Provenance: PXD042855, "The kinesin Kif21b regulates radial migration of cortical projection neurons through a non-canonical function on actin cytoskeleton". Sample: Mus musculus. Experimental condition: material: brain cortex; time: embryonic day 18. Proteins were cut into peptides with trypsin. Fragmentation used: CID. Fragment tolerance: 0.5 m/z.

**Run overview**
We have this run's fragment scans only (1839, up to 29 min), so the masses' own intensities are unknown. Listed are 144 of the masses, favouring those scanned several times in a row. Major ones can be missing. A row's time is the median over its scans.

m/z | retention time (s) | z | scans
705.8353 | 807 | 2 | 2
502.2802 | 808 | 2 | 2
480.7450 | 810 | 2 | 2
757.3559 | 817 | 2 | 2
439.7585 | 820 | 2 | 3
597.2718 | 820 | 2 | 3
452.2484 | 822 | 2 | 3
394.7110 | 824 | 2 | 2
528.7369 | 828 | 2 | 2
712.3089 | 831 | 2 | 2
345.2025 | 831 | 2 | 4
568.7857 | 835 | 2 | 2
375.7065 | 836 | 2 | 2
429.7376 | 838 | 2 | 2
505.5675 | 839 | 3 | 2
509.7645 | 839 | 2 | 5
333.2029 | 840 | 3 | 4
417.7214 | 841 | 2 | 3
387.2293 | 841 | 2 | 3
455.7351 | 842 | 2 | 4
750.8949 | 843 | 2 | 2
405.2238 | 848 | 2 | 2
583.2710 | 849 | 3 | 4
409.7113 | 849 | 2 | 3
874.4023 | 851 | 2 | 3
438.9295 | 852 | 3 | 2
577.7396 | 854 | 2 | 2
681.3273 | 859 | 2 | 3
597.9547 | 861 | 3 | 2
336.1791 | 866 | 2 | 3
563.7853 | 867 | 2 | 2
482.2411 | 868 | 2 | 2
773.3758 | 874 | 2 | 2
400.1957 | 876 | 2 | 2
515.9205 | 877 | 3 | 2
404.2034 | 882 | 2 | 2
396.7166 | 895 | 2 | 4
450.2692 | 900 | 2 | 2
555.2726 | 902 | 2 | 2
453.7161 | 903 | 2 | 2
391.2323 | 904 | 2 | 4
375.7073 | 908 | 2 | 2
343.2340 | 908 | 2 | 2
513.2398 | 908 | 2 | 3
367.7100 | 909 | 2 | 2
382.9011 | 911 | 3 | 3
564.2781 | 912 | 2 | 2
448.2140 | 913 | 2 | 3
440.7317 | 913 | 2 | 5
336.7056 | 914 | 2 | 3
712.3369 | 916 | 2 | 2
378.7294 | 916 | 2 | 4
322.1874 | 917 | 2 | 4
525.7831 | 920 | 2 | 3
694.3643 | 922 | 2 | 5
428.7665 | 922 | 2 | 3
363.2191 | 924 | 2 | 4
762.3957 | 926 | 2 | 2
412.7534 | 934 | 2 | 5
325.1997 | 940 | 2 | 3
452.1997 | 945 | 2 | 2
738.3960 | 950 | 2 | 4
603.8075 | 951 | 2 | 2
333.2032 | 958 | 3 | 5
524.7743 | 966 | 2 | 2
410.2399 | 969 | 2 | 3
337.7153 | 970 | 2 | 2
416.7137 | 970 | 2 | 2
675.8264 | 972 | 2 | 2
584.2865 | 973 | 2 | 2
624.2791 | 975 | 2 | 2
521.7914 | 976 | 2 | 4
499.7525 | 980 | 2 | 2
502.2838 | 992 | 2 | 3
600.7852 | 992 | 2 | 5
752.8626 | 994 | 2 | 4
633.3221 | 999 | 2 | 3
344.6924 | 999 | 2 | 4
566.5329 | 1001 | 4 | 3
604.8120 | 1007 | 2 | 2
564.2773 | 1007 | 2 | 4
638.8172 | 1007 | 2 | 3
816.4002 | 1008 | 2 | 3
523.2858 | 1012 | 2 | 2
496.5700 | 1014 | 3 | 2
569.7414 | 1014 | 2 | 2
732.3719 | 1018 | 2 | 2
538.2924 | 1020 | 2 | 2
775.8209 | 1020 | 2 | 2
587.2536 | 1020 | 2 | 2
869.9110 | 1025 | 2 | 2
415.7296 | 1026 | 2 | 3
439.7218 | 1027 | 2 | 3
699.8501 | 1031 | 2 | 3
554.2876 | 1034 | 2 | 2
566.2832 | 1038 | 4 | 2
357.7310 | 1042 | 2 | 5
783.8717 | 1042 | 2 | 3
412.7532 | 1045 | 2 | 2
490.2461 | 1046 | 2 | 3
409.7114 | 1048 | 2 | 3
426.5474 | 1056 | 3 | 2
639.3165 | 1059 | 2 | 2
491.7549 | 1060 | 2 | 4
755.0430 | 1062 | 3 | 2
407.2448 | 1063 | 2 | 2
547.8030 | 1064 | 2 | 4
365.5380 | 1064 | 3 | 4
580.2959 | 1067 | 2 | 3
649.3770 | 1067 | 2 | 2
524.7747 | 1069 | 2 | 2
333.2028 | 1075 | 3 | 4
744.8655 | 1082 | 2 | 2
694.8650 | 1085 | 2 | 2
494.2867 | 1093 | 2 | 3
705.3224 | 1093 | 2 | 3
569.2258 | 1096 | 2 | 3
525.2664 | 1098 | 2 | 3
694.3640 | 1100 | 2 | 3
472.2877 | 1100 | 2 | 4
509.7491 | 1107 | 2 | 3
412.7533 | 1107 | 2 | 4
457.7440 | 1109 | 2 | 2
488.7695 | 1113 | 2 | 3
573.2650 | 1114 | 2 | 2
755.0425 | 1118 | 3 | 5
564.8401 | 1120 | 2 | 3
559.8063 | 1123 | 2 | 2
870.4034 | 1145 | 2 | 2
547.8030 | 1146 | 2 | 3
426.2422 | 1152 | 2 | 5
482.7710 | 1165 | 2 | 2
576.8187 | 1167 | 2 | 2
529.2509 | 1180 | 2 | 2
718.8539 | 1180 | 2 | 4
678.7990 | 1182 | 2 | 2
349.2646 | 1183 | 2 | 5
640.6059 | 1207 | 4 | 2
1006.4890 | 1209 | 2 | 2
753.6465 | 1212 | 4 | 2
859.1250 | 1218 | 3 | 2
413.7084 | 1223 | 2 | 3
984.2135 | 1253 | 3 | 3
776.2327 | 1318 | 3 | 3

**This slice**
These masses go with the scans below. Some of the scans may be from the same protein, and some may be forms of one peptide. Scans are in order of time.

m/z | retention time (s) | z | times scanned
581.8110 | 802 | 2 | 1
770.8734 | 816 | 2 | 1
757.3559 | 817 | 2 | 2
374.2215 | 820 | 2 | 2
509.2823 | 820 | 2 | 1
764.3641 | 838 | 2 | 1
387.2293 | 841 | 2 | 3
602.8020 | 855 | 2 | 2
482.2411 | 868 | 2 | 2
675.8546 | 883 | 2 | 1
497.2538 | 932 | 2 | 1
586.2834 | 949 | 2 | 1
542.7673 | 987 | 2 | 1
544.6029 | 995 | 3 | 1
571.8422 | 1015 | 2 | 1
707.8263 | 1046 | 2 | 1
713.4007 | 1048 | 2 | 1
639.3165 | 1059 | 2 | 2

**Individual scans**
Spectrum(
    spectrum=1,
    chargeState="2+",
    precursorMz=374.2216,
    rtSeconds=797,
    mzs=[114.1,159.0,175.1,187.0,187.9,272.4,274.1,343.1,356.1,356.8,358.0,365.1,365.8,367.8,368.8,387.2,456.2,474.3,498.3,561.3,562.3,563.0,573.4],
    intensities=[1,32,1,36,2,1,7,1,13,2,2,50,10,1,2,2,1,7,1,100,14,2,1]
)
Proposed sequence: SVSSIVR
Est. probability: 0.98
Alternative assignments: n/a
Source protein: Kinesin-like protein KIF21B (Kif21b, Q9QXL1)
Fragment ions: y_5 561.3, precursor-H2O++ 365.1, b_2 187.0, a_2 159.0, y_5 isotope 562.3, y_1 175.1

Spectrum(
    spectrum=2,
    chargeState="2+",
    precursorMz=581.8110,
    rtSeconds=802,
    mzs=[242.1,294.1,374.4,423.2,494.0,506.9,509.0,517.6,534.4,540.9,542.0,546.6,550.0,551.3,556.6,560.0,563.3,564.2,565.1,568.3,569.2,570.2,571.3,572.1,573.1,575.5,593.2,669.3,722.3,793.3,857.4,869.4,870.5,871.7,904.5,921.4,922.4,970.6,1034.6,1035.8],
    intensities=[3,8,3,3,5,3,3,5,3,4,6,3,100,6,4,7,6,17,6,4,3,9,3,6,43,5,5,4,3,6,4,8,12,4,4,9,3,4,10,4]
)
Proposed sequence: KLQAEVAEM(ox)K
Est. probability: 0.99
Alternative assignments: n/a
Source protein: Kinesin-like protein KIF21B (Kif21b, Q9QXL1)
Fragment ions: precursor-H2O++ 573.1, y_9 1034.6, b_5 570.2, y_8 921.4, y_2 294.1, b_8 869.4, y_7 793.3, y_4 494.0, y_5 593.2, b_6 669.3, y_9 isotope 1035.8, b_5 isotope 571.3, b_2 242.1, y_8 isotope 922.4

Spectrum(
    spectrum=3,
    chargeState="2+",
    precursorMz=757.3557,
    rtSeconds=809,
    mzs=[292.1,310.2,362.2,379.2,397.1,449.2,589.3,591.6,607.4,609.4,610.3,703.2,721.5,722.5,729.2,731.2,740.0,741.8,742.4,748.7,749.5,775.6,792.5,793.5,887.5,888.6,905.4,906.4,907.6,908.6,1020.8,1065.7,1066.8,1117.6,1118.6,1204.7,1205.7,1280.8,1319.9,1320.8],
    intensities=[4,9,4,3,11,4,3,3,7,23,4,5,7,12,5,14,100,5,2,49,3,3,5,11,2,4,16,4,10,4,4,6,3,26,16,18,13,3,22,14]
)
Proposed sequence: GHDSPINAIC(cam)TNSK
Est. probability: 0.99
Alternative assignments: n/a
Source protein: Kinesin-like protein KIF21B (Kif21b, Q9QXL1)
Fragment ions: precursor-H2O++ 748.7, y_10 1117.6, y_5 609.4, y_12 1319.9, y_11 1204.7, b_9 905.4, y_10 isotope 1118.6, y_12 isotope 1320.8, y_11 isotope 1205.7, y_6 722.5, y_7 793.5, b_4 or b_8++ 397.1, y_8 907.6, b_3 310.2, b_6 607.4, b_7 721.5, b_10 1065.7, y_13++ 729.2, b_8 792.5, y_5 isotope 610.3, y_9 1020.8, b_9 isotope 906.4, y_4 449.2, b_9-NH3 888.6, b_3-H2O 292.1, y_8 isotope 908.6, b_4-H2O 379.2, b_10 isotope 1066.8, b_6-H2O 589.3, b_12 1280.8, b_9-H2O 887.5

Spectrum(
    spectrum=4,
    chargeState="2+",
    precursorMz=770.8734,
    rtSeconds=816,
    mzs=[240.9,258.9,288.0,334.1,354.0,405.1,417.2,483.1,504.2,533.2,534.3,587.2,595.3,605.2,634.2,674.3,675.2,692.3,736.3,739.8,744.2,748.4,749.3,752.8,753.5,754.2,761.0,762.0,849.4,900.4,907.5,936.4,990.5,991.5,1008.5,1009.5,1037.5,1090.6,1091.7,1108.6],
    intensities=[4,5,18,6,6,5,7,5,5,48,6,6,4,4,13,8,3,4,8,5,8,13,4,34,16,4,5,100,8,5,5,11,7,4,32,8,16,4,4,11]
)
Proposed sequence: VYAVATSTNTPC(cam)TR
Est. probability: 0.99
Alternative assignments: n/a
Source protein: Cleavage and polyadenylation specificity factor subunit 1 (Cpsf1, Q9EPU4)
Fragment ions: precursor-H2O++ 762.0, y_4 533.2, b_10 1008.5, y_9 1037.5, y_6 748.4, y_5 634.2, y_10 1108.6, y_8 936.4, y_7 849.4, b_10 isotope 1009.5, b_7-H2O 674.3, b_10-H2O 990.5, y_4 isotope 534.3, b_3 334.1, b_6-H2O 587.2, b_9 907.5, b_5 504.2, b_7 692.3, y_6 isotope 749.3, b_6 605.2, y_10-H2O 1090.6, b_7-H2O isotope 675.2

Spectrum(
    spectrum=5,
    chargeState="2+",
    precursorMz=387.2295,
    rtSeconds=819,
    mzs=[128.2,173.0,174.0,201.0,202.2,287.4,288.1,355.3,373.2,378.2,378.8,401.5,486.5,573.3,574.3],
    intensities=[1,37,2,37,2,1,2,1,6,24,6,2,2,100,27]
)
Proposed sequence: TVSLPTR
Est. probability: 0.95
Alternative assignments: n/a
Source protein: Kinesin-like protein KIF21B (Kif21b, Q9QXL1)
Fragment ions: y_5 573.3, b_2 201.0, a_2 173.0, y_5 isotope 574.3, precursor-H2O++ 378.2, y_3 373.2

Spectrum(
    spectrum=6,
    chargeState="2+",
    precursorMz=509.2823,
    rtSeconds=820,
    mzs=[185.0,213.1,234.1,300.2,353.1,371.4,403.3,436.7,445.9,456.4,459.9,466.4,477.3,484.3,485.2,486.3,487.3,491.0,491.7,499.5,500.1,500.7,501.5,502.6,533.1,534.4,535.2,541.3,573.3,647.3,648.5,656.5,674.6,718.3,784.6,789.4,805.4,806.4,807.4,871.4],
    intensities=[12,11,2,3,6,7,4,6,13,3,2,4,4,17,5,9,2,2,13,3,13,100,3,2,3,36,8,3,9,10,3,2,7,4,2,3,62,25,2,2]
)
Proposed sequence: VISALGDQSK
Est. probability: 0.99
Alternative assignments: n/a
Source protein: Kinesin-like protein KIF21B (Kif21b, Q9QXL1)
Fragment ions: y_8 805.4, y_5 534.4, y_8 isotope 806.4, b_5 484.3, precursor-H2O++ 500.1, b_2 213.1, y_6 647.3, y_5 isotope 535.2, b_4-H2O 353.1, b_5 isotope 485.2, y_4 477.3, y_8++ 403.3, y_7 718.3, b_5-H2O 466.4, y_6 isotope 648.5, b_3 300.2, b_6 541.3, y_9++ 459.9, b_8 784.6, b_9 871.4, y_2 234.1

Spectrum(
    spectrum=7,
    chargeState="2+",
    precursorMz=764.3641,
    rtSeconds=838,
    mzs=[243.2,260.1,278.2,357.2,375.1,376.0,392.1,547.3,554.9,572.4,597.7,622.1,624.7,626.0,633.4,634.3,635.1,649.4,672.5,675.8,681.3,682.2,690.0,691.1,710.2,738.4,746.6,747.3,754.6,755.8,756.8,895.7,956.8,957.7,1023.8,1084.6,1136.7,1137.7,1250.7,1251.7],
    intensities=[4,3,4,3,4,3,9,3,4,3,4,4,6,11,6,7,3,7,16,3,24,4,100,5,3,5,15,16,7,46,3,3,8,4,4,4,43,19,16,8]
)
Proposed sequence: AITSAQGEHQINQM
Est. probability: 0.99
Alternative assignments: n/a
Source protein: Kinesin-like protein KIF21B (Kif21b, Q9QXL1)
Fragment ions: b_13++ 690.0, precursor-H2O++ 755.8, b_11 1136.7, b_11 isotope 1137.7, b_12 1250.7, y_12++ 672.5, b_12++ 626.0, y_3 392.1, b_12 isotope 1251.7, y_5 633.4, y_9 1084.6, y_2 278.2, y_2-H2O 260.1, b_6 572.4

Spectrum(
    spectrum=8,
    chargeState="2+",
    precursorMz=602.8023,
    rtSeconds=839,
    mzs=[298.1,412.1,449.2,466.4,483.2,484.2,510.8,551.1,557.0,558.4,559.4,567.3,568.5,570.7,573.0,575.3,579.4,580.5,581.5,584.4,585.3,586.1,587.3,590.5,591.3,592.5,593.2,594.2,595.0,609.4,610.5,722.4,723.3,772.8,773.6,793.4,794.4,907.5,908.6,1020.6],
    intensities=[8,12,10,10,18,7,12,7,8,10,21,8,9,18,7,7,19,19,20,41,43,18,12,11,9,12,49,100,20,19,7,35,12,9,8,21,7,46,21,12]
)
Relative to scan 3, the neutral mass is about 309.11 Da lighter. The peaks in common include that scan's y_4, y_5, y_6, y_7, y_8 and y_9. Shifted by that mass: scan 3's b_6 to 298.1 (b_3 here), b_7 to 412.1 (b_4 here), b_8 to 483.2 (b_5 here).
Proposed sequence: SPINAIC(cam)TNSK
Est. probability: 0.99
Alternative assignments: n/a
Source protein: Kinesin-like protein KIF21B (Kif21b, Q9QXL1)
Fragment ions: precursor-H2O++ 594.2, y_8 907.5, y_6 722.4, y_10++ 559.4, y_8 isotope 908.6, y_7 793.4, y_5 609.4, b_6-NH3 579.4, b_5 483.2, y_6 isotope 723.3, y_9++ 510.8, y_9 1020.6, b_4 412.1, y_4 449.2, b_5-NH3 466.4, b_3 298.1, y_7 isotope 794.4, b_5 isotope 484.2, y_5 isotope 610.5

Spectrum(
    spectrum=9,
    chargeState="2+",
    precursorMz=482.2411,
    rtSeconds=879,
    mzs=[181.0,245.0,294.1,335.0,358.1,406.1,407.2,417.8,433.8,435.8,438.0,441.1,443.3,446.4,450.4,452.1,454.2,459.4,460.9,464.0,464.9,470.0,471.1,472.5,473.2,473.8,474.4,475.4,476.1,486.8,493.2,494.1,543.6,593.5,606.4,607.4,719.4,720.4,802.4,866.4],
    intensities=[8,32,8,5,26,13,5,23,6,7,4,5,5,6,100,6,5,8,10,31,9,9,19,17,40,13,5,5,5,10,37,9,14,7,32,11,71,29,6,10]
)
Proposed sequence: PM(ox)LLSAC(cam)R
Est. probability: 0.99
Alternative assignments: n/a
Source protein: Kinesin-like protein KIF21B (Kif21b, Q9QXL1)
Fragment ions: y_6 719.4, precursor-H2O++ 473.2, y_4 493.2, b_2 245.0, y_5 606.4, y_6 isotope 720.4, b_3 358.1, b_4 471.1, y_3 406.1, y_5 isotope 607.4, y_7 866.4, y_4 isotope 494.1, y_7++ 433.8, y_3 isotope 407.2, y_4-NH3 476.1, a_4 443.3, b_4-NH3 454.2, y_2 335.0

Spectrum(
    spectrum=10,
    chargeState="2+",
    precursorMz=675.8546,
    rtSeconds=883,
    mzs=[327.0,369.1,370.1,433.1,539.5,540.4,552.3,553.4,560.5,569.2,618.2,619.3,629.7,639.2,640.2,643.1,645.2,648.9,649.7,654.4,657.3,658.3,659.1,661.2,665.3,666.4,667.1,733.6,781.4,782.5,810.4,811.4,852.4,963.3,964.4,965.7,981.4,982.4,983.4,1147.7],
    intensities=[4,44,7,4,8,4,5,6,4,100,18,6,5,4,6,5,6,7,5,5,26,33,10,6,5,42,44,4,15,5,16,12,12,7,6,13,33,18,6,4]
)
Proposed sequence: NATVLAYGQTGAGK
Est. probability: 0.99
Alternative assignments: n/a
Source protein: Kinesin-like protein KIF21B (Kif21b, Q9QXL1)
Fragment ions: precursor-H2O++ 667.1, b_4-NH3 369.1, y_7 618.2, y_8 781.4, y_10 965.7, y_9 852.4, b_4-NH3 isotope 370.1, y_7 isotope 619.3, b_6-NH3 553.4, b_6-H2O 552.3, y_8 isotope 782.5, b_7 733.6, y_5 433.1

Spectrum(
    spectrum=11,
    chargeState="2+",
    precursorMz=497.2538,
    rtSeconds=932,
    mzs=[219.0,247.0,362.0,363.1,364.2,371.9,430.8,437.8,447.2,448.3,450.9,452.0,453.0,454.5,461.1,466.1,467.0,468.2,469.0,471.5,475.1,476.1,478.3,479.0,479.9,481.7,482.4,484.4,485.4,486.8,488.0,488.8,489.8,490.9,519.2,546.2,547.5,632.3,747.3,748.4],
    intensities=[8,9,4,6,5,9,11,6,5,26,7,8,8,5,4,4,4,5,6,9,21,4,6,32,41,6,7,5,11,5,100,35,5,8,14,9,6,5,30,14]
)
Proposed sequence: FVDLAGSER
Est. probability: 0.98
Alternative assignments: n/a
Source protein: Kinesin-like protein KIF21B (Kif21b, Q9QXL1) (or a close relative)
Fragment ions: precursor-H2O++ 488.0, y_7 747.3, y_4 448.3, b_4 475.1, y_5 519.2, y_7 isotope 748.4, b_5 546.2, b_2 247.0, a_2 219.0, y_6 632.3, a_4 447.2, b_3 362.0, b_4 isotope 476.1

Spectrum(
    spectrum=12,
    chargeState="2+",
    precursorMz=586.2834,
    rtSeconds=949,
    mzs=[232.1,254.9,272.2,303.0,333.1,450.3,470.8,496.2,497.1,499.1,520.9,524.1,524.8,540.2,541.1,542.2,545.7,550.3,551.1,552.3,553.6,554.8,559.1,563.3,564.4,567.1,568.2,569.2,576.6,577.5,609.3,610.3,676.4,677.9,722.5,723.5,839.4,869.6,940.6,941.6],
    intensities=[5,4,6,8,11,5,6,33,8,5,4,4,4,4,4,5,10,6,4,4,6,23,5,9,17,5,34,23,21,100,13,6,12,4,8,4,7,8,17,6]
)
Proposed sequence: C(cam)AAM(ox)LIYGTR
Est. probability: 0.99
Alternative assignments: n/a
Source protein: Cleavage and polyadenylation specificity factor subunit 1 (Cpsf1, Q9EPU4)
Fragment ions: precursor-H2O++ 577.5, y_4 496.2, y_8 940.6, y_5 609.3, b_6 676.4, y_3 333.1, b_5 563.3, y_6 722.5, b_3 303.0, y_4 isotope 497.1, y_7 869.6, b_7 839.4, y_8++ 470.8, y_5 isotope 610.3, y_8 isotope 941.6, b_4 450.3, b_2 232.1, y_6 isotope 723.5

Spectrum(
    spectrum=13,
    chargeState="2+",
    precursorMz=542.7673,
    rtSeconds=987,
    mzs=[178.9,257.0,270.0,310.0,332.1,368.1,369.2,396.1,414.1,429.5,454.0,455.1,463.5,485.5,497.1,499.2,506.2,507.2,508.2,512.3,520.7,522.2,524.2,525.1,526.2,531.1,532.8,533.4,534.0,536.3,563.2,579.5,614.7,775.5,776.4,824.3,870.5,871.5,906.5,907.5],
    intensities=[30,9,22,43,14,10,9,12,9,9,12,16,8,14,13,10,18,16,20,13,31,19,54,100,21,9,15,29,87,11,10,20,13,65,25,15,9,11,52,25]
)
Proposed sequence: LTGHIGPVMC(cam)
Est. probability: 0.90
Alternative assignments: LTGHLGPVMC(cam), 0.05
These differ only by I and L, which have the same mass.
Source protein: Kinesin-like protein KIF21B (Kif21b, Q9QXL1) (or a close relative)
Fragment ions under the best match: precursor-H2O++ 534.0, b_8 775.5, b_9 906.5, y_2 310.0, y_1 178.9, b_8 isotope 776.4, b_9 isotope 907.5, b_6 579.5, b_5 522.2, y_4 506.2, b_9++ 454.0, y_5 563.2, y_8 870.5

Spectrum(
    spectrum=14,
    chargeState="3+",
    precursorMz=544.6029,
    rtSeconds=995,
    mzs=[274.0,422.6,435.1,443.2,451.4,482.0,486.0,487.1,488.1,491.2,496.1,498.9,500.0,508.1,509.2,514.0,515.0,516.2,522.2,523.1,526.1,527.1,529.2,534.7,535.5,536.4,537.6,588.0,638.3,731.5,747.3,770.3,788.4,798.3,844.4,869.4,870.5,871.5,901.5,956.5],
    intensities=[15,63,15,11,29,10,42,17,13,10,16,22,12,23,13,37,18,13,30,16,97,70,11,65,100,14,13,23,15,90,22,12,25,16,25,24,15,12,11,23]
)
Proposed sequence: AVSAEC(cam)LGPPLDSSTK
Est. probability: 0.90
Alternative assignments: n/a
Source protein: Kinesin-like protein KIF21B (Kif21b, Q9QXL1)
Fragment ions: y_14++ or b_7 731.5, y_8++ or y_4 422.6, y_9++ 451.4, b_8 788.4, y_8 844.4, y_11++ 588.0, y_10++ 508.1, y_7 747.3, y_9 901.5, b_9++ 443.2

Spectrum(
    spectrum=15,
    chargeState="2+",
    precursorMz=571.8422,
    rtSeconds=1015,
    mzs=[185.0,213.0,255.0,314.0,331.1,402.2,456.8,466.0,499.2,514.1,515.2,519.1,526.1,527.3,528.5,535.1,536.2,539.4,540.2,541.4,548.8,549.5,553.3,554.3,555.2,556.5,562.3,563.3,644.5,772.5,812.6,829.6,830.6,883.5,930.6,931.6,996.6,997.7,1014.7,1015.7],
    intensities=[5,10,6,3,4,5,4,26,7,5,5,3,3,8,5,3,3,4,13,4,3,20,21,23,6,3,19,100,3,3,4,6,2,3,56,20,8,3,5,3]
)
Proposed sequence: LVTGQEIAALK
Est. probability: 0.99
Alternative assignments: n/a
Source protein: Kinesin-like protein KIF21B (Kif21b, Q9QXL1)
Fragment ions: precursor-H2O++ 563.3, y_9 930.6, y_9++ 466.0, y_9 isotope 931.6, b_2 213.0, b_10 996.6, b_5 499.2, y_8 829.6, a_2 185.0, y_4 402.2, y_3 331.1, y_6 644.5, y_7 772.5, b_9 883.5, b_10 isotope 997.7, y_8 isotope 830.6

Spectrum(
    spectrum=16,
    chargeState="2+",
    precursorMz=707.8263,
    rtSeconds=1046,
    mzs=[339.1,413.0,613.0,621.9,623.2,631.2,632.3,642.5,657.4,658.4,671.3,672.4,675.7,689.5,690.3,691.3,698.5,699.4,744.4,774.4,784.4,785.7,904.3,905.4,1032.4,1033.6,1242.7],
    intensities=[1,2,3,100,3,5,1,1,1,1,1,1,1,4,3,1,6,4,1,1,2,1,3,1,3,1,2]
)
Proposed sequence: TAPLQC(cam)ISMAEGH
Est. probability: 0.99
Alternative assignments: n/a
Source protein: Kinesin-like protein KIF21B (Kif21b, Q9QXL1)
Fragment ions: y_11++ 621.9, y_6 631.2, y_8 904.3, y_9 1032.4, y_11-H2O++ 613.0, b_7 784.4, y_8 isotope 905.4, y_6 isotope 632.3, b_6 671.3, y_9 isotope 1033.6

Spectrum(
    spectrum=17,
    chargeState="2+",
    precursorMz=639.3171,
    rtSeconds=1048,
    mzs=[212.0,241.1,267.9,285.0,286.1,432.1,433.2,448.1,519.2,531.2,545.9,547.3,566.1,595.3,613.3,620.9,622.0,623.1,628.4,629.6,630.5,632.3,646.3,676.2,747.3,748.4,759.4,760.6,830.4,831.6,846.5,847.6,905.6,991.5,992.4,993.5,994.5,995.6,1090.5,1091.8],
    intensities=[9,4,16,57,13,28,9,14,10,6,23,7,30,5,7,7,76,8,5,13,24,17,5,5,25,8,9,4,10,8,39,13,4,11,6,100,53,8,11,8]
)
Against scan 11, this peptide measures about 284.13 Da heavier. Shared peaks include that scan's y_4, y_5, y_6 and y_7. Shifted by that mass: that scan's b_2 to 531.2 (b_4 here), b_3 to 646.3 (b_5 here), b_4 to 759.4 (b_6 here), b_5 to 830.4 (b_7 here).
Proposed sequence: FHFVDLAGSER
Est. probability: 0.99
Alternative assignments: n/a
Source protein: Kinesin-like protein KIF21B (Kif21b, Q9QXL1) (or a close relative)
Fragment ions: y_9 993.5, b_2 285.0, y_9 isotope 994.5, y_8 846.5, y_10++ 566.1, b_3 432.1, y_7 747.3, precursor-H2O++ 630.5, y_6 632.3, y_4 448.1, y_8 isotope 847.6, y_5 519.2, b_7 830.4, b_6 759.4, b_3 isotope 433.2, y_7 isotope 748.4, b_4 531.2, b_5 646.3, b_6 isotope 760.6

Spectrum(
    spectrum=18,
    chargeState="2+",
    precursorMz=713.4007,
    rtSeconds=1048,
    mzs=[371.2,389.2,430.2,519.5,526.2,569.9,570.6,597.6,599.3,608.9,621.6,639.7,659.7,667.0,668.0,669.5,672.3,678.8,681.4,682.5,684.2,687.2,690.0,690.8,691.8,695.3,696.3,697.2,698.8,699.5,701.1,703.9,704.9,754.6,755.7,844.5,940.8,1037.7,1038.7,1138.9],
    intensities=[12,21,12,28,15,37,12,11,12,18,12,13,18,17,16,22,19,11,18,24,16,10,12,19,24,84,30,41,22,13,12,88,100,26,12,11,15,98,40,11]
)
Proposed sequence: TSVTPGEPQVLLGK
Est. probability: 0.85
Alternative assignments: n/a
Source protein: Kinesin-like protein KIF21B (Kif21b, Q9QXL1)
Fragment ions: y_10 1037.7, y_10 isotope 1038.7, y_11++ 569.9, y_10++ 519.5, y_7 754.6, b_4 389.2, b_7 672.3, y_9 940.8, b_4-H2O 371.2, y_7 isotope 755.7, y_4 430.2, y_11 1138.9

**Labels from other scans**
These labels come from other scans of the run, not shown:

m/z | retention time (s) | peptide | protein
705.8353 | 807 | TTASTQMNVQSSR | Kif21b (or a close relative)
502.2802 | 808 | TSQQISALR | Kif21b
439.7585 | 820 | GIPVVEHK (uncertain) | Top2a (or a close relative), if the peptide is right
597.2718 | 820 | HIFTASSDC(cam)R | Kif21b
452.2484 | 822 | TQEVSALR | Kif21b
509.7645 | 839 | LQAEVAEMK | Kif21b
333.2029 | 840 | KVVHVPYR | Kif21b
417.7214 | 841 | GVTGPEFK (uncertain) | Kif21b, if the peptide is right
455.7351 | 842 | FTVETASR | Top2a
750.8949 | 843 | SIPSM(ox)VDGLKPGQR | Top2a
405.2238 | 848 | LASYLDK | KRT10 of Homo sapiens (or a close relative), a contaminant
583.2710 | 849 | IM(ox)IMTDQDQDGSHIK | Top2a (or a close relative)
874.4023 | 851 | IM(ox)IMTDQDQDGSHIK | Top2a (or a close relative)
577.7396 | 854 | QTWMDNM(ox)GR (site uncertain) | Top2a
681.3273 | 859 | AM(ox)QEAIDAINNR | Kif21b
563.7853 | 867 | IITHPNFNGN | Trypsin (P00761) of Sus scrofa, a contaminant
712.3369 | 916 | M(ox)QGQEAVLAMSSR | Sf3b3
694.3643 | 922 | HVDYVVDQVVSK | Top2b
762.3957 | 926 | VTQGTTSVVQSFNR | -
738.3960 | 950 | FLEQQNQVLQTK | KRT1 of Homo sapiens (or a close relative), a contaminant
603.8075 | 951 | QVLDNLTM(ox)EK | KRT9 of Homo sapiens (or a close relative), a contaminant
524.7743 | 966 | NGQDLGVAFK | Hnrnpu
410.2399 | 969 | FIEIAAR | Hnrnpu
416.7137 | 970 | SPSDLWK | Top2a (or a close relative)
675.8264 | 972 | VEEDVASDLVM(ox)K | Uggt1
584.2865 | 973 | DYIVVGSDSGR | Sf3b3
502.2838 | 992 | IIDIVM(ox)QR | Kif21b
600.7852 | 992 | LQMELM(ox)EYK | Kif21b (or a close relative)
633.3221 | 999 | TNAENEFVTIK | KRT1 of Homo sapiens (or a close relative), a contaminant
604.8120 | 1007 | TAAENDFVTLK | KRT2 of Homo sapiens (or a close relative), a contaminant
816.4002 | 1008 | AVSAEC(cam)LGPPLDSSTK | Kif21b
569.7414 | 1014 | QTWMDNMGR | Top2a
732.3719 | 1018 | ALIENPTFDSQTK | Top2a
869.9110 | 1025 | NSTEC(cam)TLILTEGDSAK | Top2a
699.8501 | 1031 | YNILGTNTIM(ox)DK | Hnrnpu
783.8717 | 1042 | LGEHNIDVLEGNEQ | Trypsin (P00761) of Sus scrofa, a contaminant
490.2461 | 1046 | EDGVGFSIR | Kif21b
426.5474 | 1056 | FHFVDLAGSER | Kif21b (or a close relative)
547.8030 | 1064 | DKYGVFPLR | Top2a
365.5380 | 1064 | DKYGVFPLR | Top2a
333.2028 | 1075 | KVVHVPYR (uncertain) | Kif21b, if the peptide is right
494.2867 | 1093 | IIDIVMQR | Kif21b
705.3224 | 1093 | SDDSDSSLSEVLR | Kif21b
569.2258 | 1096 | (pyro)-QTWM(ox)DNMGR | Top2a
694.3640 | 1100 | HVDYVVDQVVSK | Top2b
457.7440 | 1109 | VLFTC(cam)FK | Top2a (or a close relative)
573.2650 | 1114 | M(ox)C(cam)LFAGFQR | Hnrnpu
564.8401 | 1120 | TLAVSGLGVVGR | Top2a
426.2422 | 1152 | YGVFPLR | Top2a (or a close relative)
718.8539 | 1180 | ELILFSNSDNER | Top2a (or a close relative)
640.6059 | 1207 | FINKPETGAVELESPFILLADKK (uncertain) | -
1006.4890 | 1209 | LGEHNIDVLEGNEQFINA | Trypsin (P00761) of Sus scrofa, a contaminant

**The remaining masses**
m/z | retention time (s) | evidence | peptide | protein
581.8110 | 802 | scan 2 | KLQAEVAEM(ox)K | Kif21b
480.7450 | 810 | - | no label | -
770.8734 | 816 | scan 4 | VYAVATSTNTPC(cam)TR | Cpsf1
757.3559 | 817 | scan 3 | GHDSPINAIC(cam)TNSK | Kif21b
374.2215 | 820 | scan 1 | SVSSIVR | Kif21b
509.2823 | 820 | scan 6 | VISALGDQSK | Kif21b
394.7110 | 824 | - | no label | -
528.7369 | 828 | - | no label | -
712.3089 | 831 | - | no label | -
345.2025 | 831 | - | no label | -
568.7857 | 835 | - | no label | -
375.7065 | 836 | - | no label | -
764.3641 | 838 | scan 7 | AITSAQGEHQINQM | Kif21b
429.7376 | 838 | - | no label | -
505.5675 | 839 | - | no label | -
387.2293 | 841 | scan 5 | TVSLPTR | Kif21b
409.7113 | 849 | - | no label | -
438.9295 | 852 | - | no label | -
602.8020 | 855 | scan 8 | SPINAIC(cam)TNSK | Kif21b
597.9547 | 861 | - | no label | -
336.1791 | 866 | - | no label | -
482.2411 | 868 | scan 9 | PM(ox)LLSAC(cam)R | Kif21b
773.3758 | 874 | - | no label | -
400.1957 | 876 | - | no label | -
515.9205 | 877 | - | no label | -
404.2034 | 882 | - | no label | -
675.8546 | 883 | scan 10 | NATVLAYGQTGAGK | Kif21b
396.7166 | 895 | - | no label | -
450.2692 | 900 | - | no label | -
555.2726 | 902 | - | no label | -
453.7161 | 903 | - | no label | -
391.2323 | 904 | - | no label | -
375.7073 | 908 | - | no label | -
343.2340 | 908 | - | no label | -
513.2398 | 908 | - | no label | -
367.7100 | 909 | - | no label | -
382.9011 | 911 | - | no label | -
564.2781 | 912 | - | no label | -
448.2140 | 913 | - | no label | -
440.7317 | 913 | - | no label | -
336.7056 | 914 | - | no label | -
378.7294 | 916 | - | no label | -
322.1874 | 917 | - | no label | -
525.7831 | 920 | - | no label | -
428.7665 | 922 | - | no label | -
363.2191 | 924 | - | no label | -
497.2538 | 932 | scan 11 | FVDLAGSER | Kif21b (or a close relative)
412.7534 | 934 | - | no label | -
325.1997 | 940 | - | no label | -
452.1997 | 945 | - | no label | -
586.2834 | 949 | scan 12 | C(cam)AAM(ox)LIYGTR | Cpsf1
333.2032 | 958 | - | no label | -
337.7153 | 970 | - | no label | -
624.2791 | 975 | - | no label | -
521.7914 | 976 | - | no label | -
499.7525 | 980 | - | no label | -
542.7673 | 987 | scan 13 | LTGHIGPVMC(cam) | Kif21b (or a close relative)
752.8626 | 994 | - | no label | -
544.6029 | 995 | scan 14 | AVSAEC(cam)LGPPLDSSTK | Kif21b
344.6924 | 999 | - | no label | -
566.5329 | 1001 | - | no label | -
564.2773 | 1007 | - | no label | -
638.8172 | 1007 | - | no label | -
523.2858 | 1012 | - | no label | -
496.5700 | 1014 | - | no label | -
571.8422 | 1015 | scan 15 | LVTGQEIAALK | Kif21b
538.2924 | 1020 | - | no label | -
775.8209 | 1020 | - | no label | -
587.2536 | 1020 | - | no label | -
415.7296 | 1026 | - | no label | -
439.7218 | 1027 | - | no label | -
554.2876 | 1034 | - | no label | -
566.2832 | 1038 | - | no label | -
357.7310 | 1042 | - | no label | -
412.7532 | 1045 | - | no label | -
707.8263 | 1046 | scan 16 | TAPLQC(cam)ISMAEGH | Kif21b
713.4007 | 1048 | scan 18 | TSVTPGEPQVLLGK | Kif21b
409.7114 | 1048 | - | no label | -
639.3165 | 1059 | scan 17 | FHFVDLAGSER | Kif21b (or a close relative)
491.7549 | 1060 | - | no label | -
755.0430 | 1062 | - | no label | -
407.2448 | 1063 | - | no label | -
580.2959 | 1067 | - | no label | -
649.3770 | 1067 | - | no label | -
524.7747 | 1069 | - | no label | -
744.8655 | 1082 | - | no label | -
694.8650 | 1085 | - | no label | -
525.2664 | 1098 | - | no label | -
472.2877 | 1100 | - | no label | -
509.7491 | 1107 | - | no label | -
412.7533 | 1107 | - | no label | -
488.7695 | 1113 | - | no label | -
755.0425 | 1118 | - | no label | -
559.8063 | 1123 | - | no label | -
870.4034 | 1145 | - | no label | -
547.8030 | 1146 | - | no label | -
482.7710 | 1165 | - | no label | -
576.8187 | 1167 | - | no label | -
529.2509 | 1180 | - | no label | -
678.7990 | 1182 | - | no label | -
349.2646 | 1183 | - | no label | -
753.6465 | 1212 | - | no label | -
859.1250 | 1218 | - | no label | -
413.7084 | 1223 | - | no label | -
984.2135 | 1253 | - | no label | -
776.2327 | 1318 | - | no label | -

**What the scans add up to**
- Scans 1, 2, 3, 5, 6, 7, 8, 9, 10, 11, 13, 14, 15, 16, 17 and 18: 16 peptides of Kinesin-like protein KIF21B (Kif21b, Q9QXL1). These scans cover residues 31-44, 80-93, 270-280, 307-316, 748-757, 866-872, 1148-1163, 1196-1202, 1297-1309, 1337-1347, 1407-1420, 1451-1460, 1560-1567 and 1587-1600 of its 1668 residues. 3 of the peptides could also come from a close relative.
- Scans 4 and 12: 2 peptides of Cleavage and polyadenylation specificity factor subunit 1 (Cpsf1, Q9EPU4). These scans cover residues 149-158 and 1031-1044 of its 1441 residues.